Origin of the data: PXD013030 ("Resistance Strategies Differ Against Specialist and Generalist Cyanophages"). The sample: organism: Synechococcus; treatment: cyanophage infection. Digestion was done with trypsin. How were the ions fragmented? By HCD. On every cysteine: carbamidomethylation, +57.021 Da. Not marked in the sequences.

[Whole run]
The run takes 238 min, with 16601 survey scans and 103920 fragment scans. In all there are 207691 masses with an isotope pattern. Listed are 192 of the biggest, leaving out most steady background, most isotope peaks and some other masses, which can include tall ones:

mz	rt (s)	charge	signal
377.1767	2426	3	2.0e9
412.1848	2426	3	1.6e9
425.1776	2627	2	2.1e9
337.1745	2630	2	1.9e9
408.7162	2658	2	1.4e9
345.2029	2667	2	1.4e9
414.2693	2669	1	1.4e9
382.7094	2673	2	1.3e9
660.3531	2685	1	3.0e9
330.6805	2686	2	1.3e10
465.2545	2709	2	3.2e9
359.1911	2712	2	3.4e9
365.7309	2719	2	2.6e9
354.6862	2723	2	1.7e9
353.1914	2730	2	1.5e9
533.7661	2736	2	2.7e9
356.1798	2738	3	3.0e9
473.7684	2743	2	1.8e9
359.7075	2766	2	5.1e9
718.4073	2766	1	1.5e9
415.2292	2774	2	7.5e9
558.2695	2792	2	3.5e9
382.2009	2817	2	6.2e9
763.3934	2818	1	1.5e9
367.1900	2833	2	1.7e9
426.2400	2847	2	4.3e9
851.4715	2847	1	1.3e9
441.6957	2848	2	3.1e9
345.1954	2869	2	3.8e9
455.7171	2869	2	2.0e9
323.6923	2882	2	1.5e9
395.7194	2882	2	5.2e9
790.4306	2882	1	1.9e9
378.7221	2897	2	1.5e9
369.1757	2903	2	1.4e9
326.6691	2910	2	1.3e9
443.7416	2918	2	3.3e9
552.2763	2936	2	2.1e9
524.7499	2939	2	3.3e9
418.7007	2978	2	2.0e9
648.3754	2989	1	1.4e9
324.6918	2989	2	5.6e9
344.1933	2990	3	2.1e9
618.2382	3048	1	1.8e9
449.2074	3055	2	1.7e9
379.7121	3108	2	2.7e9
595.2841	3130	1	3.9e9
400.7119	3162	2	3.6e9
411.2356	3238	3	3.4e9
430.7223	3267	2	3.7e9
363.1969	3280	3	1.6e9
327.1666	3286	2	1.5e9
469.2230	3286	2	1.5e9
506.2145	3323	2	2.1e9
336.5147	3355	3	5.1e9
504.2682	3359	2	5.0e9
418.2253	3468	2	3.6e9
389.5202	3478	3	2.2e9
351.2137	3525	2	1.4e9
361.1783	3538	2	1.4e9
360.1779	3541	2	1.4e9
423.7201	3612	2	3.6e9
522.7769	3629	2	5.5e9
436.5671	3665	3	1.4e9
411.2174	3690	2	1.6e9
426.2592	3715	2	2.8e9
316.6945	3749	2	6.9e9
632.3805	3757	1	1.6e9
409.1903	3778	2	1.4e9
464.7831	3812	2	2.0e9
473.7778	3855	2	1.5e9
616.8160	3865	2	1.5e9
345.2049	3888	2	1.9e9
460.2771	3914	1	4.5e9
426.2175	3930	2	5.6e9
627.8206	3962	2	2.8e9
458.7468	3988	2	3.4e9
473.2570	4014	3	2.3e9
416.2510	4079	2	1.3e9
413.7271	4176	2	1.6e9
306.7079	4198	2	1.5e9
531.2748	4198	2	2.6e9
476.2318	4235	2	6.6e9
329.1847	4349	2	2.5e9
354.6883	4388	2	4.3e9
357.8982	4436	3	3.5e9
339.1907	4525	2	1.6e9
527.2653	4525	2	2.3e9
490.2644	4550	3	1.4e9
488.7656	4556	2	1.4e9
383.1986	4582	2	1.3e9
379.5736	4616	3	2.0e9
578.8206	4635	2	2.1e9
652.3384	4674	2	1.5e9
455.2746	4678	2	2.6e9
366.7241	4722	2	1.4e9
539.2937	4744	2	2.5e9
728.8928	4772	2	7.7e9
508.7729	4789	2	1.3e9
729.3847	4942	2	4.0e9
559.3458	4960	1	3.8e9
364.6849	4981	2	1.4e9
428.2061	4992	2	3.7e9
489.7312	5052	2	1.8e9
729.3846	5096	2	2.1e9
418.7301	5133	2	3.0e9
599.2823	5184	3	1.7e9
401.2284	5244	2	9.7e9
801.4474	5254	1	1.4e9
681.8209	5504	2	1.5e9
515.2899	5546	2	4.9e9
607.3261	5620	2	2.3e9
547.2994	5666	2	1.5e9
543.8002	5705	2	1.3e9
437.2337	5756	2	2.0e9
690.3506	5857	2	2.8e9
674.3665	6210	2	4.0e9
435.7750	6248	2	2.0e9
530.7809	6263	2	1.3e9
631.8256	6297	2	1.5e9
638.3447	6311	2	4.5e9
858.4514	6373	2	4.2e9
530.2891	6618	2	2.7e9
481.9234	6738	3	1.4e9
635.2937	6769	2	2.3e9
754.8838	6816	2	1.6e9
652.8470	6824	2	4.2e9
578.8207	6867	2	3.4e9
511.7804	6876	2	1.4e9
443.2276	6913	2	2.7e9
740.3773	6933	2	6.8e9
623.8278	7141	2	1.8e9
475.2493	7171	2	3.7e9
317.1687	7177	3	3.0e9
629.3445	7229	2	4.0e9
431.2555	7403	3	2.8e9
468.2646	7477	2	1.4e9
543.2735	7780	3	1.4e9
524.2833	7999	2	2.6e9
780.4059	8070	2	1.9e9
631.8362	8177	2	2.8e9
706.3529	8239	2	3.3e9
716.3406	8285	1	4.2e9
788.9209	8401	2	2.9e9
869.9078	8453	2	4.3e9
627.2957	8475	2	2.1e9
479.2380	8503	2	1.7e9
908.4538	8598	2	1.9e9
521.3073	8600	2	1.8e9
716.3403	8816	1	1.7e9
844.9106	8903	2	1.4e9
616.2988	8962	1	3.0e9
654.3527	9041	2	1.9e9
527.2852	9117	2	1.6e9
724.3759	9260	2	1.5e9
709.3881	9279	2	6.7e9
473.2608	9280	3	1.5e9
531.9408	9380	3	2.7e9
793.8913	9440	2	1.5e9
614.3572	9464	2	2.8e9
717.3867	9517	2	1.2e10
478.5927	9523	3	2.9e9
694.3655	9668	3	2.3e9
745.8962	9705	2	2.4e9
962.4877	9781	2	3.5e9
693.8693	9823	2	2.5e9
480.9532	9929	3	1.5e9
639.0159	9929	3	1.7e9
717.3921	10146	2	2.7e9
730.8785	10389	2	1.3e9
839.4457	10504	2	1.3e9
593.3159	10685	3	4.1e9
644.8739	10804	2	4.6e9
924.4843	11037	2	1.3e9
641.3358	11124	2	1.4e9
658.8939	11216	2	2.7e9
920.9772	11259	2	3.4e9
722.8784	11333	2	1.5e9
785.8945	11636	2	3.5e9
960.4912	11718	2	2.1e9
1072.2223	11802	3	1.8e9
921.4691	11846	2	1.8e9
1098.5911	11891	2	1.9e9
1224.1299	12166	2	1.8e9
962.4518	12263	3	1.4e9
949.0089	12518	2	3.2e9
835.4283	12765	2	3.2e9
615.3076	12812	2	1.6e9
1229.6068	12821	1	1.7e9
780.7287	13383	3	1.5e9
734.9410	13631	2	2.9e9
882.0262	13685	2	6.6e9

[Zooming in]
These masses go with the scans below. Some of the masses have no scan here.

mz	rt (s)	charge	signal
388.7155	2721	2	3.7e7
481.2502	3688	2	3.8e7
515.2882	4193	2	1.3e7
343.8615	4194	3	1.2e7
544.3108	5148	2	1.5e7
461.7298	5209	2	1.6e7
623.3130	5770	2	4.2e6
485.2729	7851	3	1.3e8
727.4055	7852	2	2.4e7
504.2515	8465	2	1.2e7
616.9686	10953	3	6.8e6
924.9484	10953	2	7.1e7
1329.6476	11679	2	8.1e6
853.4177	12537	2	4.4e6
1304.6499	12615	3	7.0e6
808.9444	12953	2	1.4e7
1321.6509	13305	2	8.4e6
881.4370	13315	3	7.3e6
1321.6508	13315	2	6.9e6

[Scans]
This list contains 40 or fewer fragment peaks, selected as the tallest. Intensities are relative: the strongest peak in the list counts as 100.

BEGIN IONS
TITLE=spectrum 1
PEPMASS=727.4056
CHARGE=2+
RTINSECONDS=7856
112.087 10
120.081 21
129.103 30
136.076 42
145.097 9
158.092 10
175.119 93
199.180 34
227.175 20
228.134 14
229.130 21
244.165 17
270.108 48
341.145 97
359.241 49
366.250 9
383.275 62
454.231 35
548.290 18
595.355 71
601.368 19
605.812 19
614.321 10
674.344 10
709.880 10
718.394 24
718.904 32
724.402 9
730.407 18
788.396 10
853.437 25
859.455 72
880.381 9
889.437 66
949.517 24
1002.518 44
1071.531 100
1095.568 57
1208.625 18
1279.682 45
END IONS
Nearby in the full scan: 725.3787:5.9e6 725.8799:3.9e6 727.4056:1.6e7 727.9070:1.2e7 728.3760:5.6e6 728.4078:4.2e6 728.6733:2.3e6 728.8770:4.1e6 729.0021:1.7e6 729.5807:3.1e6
Marked peaks: {"175.119": "y1", "359.241": "y3", "601.368": "y5", "730.407": "y6", "859.455": "y7", "1071.531": "y9", "614.321": "y10(2+)", "227.175": "b2", "383.275": "b3", "595.355": "b5", "724.402": "b6", "853.437": "b7", "1095.568": "b9", "548.290": "b9(2+)", "1279.682": "b11", "158.092": "y1-17", "229.130": "y2-17", "605.812": "y10-17(2+)", "366.250": "b3-17", "199.180": "a2", "718.394": "parent-18(2+)", "112.087": "R-17 immonium"}
Top hit: LLRPDEEIELAR
Reliability: secure

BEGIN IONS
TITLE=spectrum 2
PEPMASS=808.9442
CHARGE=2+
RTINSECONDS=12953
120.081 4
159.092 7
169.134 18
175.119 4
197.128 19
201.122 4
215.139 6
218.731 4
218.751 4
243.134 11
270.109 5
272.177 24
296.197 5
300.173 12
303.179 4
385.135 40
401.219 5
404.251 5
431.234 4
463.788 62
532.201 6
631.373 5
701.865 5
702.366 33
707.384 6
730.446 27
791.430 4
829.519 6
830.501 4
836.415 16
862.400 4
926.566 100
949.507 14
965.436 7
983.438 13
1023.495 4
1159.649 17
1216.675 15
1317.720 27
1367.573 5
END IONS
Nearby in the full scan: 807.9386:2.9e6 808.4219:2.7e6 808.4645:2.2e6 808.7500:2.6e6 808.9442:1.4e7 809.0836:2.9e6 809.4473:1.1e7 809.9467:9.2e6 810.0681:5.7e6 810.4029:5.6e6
Marked peaks: {"175.119": "y1", "303.179": "y2", "431.234": "y3", "707.384": "y5", "836.415": "y6", "949.507": "y7", "1159.649": "y9", "1216.675": "y10", "1317.720": "y11", "300.173": "b2", "401.219": "b3", "272.177": "a2", "159.092": "W immonium"}
Top hit: WLTGPILEYIQQR
Reliability: secure

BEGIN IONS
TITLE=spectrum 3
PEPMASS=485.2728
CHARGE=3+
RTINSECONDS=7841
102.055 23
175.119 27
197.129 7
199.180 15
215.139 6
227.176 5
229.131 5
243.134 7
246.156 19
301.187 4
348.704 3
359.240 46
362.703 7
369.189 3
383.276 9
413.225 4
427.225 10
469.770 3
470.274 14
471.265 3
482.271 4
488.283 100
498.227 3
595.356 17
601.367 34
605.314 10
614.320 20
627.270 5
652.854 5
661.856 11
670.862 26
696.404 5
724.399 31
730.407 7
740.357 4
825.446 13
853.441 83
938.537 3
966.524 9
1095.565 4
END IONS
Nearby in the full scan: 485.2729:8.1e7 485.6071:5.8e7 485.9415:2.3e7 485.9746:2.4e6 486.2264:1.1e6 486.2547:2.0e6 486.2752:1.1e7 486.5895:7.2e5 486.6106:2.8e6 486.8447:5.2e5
Same neutral mass as scan 1, in a different charge state and at about the same time. The peaks in common include scan 1's b6, b7, b9, y1, y3, y5, y6 and y10(2+).
Marked peaks: {"175.119": "y1", "246.156": "y2", "359.240": "y3", "488.283": "y4", "601.367": "y5", "301.187": "y5(2+)", "730.407": "y6", "614.320": "y10(2+)", "670.862": "y11(2+)", "227.176": "b2", "383.276": "b3", "595.356": "b5", "724.399": "b6", "362.703": "b6(2+)", "853.441": "b7", "427.225": "b7(2+)", "966.524": "b8", "1095.565": "b9", "229.131": "y2-17", "470.274": "y4-18", "605.314": "y10-18(2+)", "661.856": "y11-18(2+)", "199.180": "a2", "696.404": "a6", "825.446": "a7", "215.139": "int. EI-28", "243.134": "int. EI", "369.189": "int. RPD", "482.271": "int. LRPD", "498.227": "int. RPDE", "102.055": "E immonium"}
Top hit: LLRPDEEIELAR
Reliability: secure

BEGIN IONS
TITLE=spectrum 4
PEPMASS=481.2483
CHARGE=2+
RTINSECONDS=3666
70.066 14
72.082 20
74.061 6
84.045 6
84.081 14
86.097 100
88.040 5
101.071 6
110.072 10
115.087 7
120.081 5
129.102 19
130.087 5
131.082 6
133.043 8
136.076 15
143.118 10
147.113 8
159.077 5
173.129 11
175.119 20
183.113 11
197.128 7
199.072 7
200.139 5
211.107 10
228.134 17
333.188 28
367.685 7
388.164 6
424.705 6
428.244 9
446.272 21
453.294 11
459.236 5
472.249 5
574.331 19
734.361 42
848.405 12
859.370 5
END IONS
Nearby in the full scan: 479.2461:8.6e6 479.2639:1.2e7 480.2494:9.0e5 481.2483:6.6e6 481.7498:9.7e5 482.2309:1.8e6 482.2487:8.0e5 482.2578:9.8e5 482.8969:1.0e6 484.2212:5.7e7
Marked peaks: {"175.119": "y1", "333.188": "y3", "446.272": "y4", "574.331": "y5", "734.361": "y6", "367.685": "y6(2+)", "848.405": "y7", "424.705": "y7(2+)", "228.134": "b2", "388.164": "b3", "211.107": "b2-17", "200.139": "a2", "131.082": "int. SA-28", "159.077": "int. SA", "84.045": "Q-17 immonium", "86.097": "L/I immonium", "101.071": "Q immonium", "133.043": "C(cam) immonium"}
Top hit: LNCQISAR
Reliability: secure

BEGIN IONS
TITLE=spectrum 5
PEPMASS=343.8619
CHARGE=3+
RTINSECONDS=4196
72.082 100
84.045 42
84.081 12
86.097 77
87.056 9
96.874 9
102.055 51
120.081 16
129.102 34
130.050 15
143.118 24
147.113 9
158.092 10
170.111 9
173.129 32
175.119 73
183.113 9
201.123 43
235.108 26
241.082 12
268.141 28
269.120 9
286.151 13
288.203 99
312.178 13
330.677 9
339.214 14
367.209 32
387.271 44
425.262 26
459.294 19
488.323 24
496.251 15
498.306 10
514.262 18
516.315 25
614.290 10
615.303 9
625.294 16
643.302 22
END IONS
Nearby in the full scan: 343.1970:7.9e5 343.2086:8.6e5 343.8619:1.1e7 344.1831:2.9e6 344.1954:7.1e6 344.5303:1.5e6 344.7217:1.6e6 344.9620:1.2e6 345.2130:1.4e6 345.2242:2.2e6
Marked peaks: {"175.119": "y1", "288.203": "y2", "387.271": "y3", "516.315": "y4", "286.151": "b2", "514.262": "b4", "643.302": "b5", "158.092": "y1-17", "498.306": "y4-18", "268.141": "b2-18", "367.209": "b3-18", "496.251": "b4-18", "625.294": "b5-18", "102.055": "a1", "72.082": "V immonium", "84.045": "E-18 immonium", "86.097": "L/I immonium"}
Top hit: ERVEEVLR
Reliability: secure

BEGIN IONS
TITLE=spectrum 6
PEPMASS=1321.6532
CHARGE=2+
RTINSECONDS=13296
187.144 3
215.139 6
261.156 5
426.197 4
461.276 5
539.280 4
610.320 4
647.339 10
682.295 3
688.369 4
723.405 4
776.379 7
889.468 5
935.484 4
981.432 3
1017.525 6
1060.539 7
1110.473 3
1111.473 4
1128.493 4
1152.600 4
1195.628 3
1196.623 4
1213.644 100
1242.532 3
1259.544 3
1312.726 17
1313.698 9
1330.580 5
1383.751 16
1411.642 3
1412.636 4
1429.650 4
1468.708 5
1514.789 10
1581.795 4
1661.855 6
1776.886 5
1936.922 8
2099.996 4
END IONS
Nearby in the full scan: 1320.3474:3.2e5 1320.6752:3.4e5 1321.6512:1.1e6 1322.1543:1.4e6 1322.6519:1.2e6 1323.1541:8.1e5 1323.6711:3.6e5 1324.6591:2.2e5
Marked peaks: {"261.156": "y2", "461.276": "y4", "647.339": "y6", "776.379": "y7", "889.468": "y8", "1017.525": "y9", "1213.644": "y11", "1312.726": "y12", "1383.751": "y13", "1514.789": "y14", "1661.855": "y15", "1776.886": "y16", "1936.922": "y17", "2099.996": "y18", "215.139": "b2", "981.432": "b8", "1128.493": "b9", "1259.544": "b10", "1330.580": "b11", "1429.650": "b12", "1195.628": "y11-18", "1196.623": "y11-17", "688.369": "b6-18", "1111.473": "b9-17", "1411.642": "b12-18", "1412.636": "b12-17", "187.144": "a2"}
Top hit: TLINTYCDFMAVPVQLEGETVNK
Reliability: secure

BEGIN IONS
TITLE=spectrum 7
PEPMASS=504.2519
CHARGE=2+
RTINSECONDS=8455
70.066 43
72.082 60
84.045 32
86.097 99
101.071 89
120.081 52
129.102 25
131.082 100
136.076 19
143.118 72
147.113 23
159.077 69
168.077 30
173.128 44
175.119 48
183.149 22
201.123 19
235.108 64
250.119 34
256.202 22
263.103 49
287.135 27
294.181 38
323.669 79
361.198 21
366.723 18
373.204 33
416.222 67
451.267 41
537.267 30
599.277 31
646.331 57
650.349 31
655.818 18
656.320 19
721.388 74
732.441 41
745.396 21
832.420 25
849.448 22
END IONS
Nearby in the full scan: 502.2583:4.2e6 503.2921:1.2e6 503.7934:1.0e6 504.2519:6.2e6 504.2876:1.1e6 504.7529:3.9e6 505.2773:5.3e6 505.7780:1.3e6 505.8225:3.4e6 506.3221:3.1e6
Marked peaks: {"175.119": "y1", "361.198": "y2", "201.123": "b2", "173.128": "a2", "86.097": "L/I immonium"}
Top hit: SLAM(ox)LDWR
Reliability: probable

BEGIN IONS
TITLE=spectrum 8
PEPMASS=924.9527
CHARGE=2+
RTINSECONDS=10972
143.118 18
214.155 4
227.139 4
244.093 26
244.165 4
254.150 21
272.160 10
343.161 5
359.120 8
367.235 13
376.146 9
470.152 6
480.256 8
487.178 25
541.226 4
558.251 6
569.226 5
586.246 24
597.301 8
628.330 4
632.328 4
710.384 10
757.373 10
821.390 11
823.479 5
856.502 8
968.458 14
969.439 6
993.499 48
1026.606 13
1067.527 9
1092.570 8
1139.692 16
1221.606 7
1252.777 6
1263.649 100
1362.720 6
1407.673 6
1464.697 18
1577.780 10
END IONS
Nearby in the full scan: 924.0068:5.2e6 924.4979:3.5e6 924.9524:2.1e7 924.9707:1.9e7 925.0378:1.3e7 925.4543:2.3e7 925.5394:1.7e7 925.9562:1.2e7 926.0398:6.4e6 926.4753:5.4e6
Marked peaks: {"821.390": "y8", "968.458": "y9", "1067.527": "y10", "1263.649": "y12", "632.328": "y12(2+)", "1362.720": "y13", "244.093": "b2", "359.120": "b3", "487.178": "b4", "586.246": "b5", "470.152": "b4-17", "569.226": "b5-17", "558.251": "a5", "343.161": "int. DQV"}
Top hit: DQDQVPVVFGGWTSASR
Reliability: probable

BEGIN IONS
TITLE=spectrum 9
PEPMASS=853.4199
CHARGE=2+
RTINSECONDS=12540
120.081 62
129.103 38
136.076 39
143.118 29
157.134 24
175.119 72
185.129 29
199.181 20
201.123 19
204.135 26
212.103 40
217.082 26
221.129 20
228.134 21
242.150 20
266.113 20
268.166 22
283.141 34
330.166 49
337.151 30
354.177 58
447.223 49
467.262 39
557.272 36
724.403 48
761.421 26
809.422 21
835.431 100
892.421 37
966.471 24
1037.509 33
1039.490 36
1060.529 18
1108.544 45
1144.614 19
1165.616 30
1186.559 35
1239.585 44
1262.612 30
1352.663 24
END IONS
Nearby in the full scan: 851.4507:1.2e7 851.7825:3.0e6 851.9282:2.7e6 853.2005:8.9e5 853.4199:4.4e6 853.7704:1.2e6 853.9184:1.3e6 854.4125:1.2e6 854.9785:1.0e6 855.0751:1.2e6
Marked peaks: {"204.135": "y2", "447.223": "y5", "966.471": "y9", "1037.509": "y10", "1108.544": "y11", "1239.585": "y12", "1352.663": "y13", "212.103": "b2", "283.141": "b3", "354.177": "b4", "467.262": "b5", "129.103": "y1-18", "266.113": "b3-17", "337.151": "b4-17", "228.134": "int. VAG", "120.081": "F immonium"}
Top hit: NPAALMAASWFVAGDGK
Reliability: secure

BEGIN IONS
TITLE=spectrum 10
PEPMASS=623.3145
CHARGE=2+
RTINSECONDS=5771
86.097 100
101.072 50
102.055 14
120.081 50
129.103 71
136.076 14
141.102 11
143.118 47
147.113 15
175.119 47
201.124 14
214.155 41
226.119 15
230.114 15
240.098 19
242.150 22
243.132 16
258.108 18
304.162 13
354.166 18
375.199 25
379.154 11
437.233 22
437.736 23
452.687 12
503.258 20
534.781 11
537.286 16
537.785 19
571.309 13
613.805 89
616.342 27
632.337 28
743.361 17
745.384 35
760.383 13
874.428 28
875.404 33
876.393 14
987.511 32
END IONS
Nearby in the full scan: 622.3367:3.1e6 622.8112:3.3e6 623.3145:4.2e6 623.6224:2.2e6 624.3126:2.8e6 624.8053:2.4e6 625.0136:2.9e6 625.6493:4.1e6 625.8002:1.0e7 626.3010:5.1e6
Marked peaks: {"175.119": "y1", "304.162": "y2", "375.199": "y3", "503.258": "y4", "616.342": "y5", "745.384": "y6", "874.428": "y7", "987.511": "y8", "258.108": "b2", "240.098": "b2-18", "354.166": "b3-17", "101.072": "a1", "230.114": "a2", "613.805": "parent-18(2+)", "214.155": "int. LQ-28", "242.150": "int. LQ", "243.132": "int. EL", "86.097": "L/I immonium", "102.055": "E immonium"}
Top hit: QELEELQAER selected as M+1
Reliability: secure

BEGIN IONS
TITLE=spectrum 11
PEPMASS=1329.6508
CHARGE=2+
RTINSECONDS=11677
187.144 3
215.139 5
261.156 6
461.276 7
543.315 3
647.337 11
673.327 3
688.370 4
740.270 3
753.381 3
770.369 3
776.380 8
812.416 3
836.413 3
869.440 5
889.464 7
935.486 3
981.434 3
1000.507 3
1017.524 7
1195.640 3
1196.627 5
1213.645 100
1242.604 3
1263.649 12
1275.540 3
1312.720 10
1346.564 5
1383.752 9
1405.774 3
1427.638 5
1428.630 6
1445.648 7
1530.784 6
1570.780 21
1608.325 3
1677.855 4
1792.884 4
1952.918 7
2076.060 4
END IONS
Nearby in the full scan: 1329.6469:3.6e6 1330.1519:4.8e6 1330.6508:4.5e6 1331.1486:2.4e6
Compared with scan 6, the neutral mass is about 16.00 Da heavier. Shared peaks include scan 6's y4, y6, y7, y8, y9, y11, y12 and y13. Shifted by that mass: that scan's b10 to 1275.540, b12 to 1445.648, y14 to 1530.784, y15 to 1677.855, y16 to 1792.884.
Marked peaks: {"261.156": "y2", "461.276": "y4", "647.337": "y6", "776.380": "y7", "889.464": "y8", "1017.524": "y9", "1213.645": "y11", "1312.720": "y12", "1383.752": "y13", "1530.784": "y14", "1677.855": "y15", "1792.884": "y16", "1952.918": "y17", "215.139": "b2", "543.315": "b5", "981.434": "b8", "1275.540": "b10", "1445.648": "b12", "1195.640": "y11-18", "1196.627": "y11-17", "688.370": "b6-18", "1427.638": "b12-18", "1428.630": "b12-17", "187.144": "a2"}
Top hit: TLINTYCDFM(ox)AVPVQLEGETVNK
Reliability: secure

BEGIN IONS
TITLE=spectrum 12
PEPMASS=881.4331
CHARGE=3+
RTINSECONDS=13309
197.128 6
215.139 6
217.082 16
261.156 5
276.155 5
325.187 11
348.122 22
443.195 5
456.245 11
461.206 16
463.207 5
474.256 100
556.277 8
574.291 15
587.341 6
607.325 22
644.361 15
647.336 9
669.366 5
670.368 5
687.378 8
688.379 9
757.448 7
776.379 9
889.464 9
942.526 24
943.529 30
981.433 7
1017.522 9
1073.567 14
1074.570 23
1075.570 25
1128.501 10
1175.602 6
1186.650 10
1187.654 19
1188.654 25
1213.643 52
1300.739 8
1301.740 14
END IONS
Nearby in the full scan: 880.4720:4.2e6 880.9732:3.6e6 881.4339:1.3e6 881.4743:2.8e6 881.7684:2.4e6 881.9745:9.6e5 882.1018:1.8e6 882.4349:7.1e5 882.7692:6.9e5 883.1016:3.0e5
Same neutral mass as scan 6, at another charge and at about the same time. Shared peaks include scan 6's b8, b9, y2, y6, y7, y8, y9 and y11.
Marked peaks: {"261.156": "y2", "647.336": "y6", "776.379": "y7", "889.464": "y8", "1017.522": "y9", "1213.643": "y11", "607.325": "y11(2+)", "215.139": "b2", "981.433": "b8", "1128.501": "b9", "197.128": "b2-18", "325.187": "int. PVQ"}
Top hit: TLINTYCDFMAVPVQLEGETVNK
Reliability: probable
Probably co-isolated: SEMLLLMGQLGIPTEK [z=2] - b2 217.082, y2 276.155, b3 348.122, b4 461.206, y4 474.256, b5 574.291, y5 587.341, y6 644.361, b6 687.378, y7 757.448, y9 942.526, y10 1073.567, y11 1186.650

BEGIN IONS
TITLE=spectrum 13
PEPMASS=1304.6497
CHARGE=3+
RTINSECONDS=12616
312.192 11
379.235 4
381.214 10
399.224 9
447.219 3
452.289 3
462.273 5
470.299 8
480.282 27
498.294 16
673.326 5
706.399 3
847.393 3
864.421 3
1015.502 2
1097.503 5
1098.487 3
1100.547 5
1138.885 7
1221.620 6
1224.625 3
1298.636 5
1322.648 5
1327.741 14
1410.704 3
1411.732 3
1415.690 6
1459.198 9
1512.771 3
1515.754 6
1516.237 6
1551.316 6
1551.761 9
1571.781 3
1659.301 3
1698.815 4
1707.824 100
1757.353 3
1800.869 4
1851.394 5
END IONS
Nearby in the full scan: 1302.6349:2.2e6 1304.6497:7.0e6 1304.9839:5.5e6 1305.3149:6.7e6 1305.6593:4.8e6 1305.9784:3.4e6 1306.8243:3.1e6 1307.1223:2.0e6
Marked peaks: {"706.399": "y13(2+)", "1015.502": "y19(2+)", "1100.547": "y21(2+)", "1221.620": "y23(2+)", "1322.648": "y25(2+)", "1415.690": "y26(2+)", "1459.198": "y27(2+)", "1515.754": "y28(2+)", "1659.301": "y31(2+)", "1707.824": "y32(2+)", "1757.353": "y33(2+)", "1800.869": "y34(2+)", "1851.394": "y35(2+)", "312.192": "b3", "399.224": "b4", "498.294": "b5", "1698.815": "y32-18(2+)", "381.214": "b4-18", "480.282": "b5-18", "470.299": "a5", "1298.636": "parent-18(3+)"}
Top hit: PLTSVPSEALSWSDLEGLTADESDRTQGPTNAQAVLR
Reliability: probable

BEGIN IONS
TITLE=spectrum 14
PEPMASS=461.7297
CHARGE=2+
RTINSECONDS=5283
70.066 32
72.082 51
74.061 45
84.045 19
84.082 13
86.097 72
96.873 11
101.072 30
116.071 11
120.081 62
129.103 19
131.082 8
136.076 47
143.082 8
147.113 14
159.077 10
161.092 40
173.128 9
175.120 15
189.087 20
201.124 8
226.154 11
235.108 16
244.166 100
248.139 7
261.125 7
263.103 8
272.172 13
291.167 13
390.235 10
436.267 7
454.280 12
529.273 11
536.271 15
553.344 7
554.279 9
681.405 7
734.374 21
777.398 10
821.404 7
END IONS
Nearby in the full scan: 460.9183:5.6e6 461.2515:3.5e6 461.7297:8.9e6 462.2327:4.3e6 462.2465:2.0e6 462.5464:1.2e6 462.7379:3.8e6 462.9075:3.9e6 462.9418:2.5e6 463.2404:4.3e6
Marked peaks: {"147.113": "y1", "244.166": "y2", "734.374": "y6", "821.404": "y7", "189.087": "b2", "129.103": "y1-18", "226.154": "y2-18", "74.061": "a1", "161.092": "a2", "235.108": "int. N(deam)F-28", "263.103": "int. N(deam)F", "70.066": "P immonium", "84.082": "K-17 immonium", "86.097": "L/I immonium", "120.081": "F immonium"}
Top hit: TSN(deam)FIDPK
Reliability: probable

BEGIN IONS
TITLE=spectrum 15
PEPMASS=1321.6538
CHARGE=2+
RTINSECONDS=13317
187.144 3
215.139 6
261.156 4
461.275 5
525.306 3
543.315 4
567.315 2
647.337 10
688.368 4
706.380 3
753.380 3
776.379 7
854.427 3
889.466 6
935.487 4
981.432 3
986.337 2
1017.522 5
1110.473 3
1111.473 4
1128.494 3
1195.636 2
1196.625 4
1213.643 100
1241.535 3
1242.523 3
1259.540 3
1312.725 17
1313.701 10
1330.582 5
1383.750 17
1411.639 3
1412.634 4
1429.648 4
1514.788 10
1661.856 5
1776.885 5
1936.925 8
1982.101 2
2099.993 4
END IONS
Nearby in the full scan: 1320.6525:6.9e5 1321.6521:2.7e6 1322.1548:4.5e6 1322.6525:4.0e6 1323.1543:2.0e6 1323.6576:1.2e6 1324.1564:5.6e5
Same precursor as scan 6 and at about the same time. The peaks in common include scan 6's y9, y11, y13, y14, y15, y16, y17 and y18.
Marked peaks: {"261.156": "y2", "461.275": "y4", "647.337": "y6", "776.379": "y7", "889.466": "y8", "1017.522": "y9", "1213.643": "y11", "1383.750": "y13", "1514.788": "y14", "1661.856": "y15", "1776.885": "y16", "1936.925": "y17", "2099.993": "y18", "215.139": "b2", "543.315": "b5", "706.380": "b6", "981.432": "b8", "1128.494": "b9", "1259.540": "b10", "1330.582": "b11", "1429.648": "b12", "1195.636": "y11-18", "1196.625": "y11-17", "525.306": "b5-18", "688.368": "b6-18", "1111.473": "b9-17", "1241.535": "b10-18", "1242.523": "b10-17", "1411.639": "b12-18", "1412.634": "b12-17", "187.144": "a2", "567.315": "int. PVQLE"}
Top hit: TLINTYCDFMAVPVQLEGETVNK
Reliability: secure

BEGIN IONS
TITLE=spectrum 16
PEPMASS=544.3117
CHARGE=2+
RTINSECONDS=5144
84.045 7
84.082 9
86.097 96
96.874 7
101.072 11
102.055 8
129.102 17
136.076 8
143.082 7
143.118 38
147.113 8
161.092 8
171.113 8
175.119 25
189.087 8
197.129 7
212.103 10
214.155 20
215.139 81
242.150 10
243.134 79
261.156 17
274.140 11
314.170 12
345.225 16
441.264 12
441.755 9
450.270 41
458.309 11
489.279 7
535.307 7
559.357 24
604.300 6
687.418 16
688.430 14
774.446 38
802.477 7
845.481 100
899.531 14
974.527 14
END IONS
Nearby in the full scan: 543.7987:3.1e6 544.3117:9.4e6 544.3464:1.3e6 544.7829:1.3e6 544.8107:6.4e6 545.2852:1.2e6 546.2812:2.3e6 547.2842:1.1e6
Marked peaks: {"175.119": "y1", "345.225": "y3", "458.309": "y4", "559.357": "y5", "687.418": "y6", "774.446": "y7", "845.481": "y8", "974.527": "y9", "243.134": "b2", "314.170": "b3", "215.139": "a2", "535.307": "parent-18(2+)", "143.118": "int. AV-28", "171.113": "int. AV", "84.045": "E-18 immonium", "86.097": "L/I immonium", "101.072": "Q immonium", "102.055": "E immonium"}
Top hit: LEASQTIAVR
Reliability: secure

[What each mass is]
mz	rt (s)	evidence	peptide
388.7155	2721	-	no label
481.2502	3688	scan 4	LNCQISAR
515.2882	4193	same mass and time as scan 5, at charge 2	ERVEEVLR
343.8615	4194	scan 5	ERVEEVLR
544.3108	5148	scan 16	LEASQTIAVR
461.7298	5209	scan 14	TSN(deam)FIDPK
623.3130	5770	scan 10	QELEELQAER selected as M+1
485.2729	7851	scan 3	LLRPDEEIELAR
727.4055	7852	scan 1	LLRPDEEIELAR
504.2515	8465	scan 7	SLAM(ox)LDWR
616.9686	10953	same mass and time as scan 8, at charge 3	DQDQVPVVFGGWTSASR
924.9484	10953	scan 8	DQDQVPVVFGGWTSASR
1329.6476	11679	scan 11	TLINTYCDFM(ox)AVPVQLEGETVNK
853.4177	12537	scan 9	NPAALMAASWFVAGDGK
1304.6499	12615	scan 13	PLTSVPSEALSWSDLEGLTADESDRTQGPTNAQAVLR
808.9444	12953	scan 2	WLTGPILEYIQQR
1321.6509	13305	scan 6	TLINTYCDFMAVPVQLEGETVNK
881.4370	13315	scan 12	TLINTYCDFMAVPVQLEGETVNK
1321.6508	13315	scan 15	TLINTYCDFMAVPVQLEGETVNK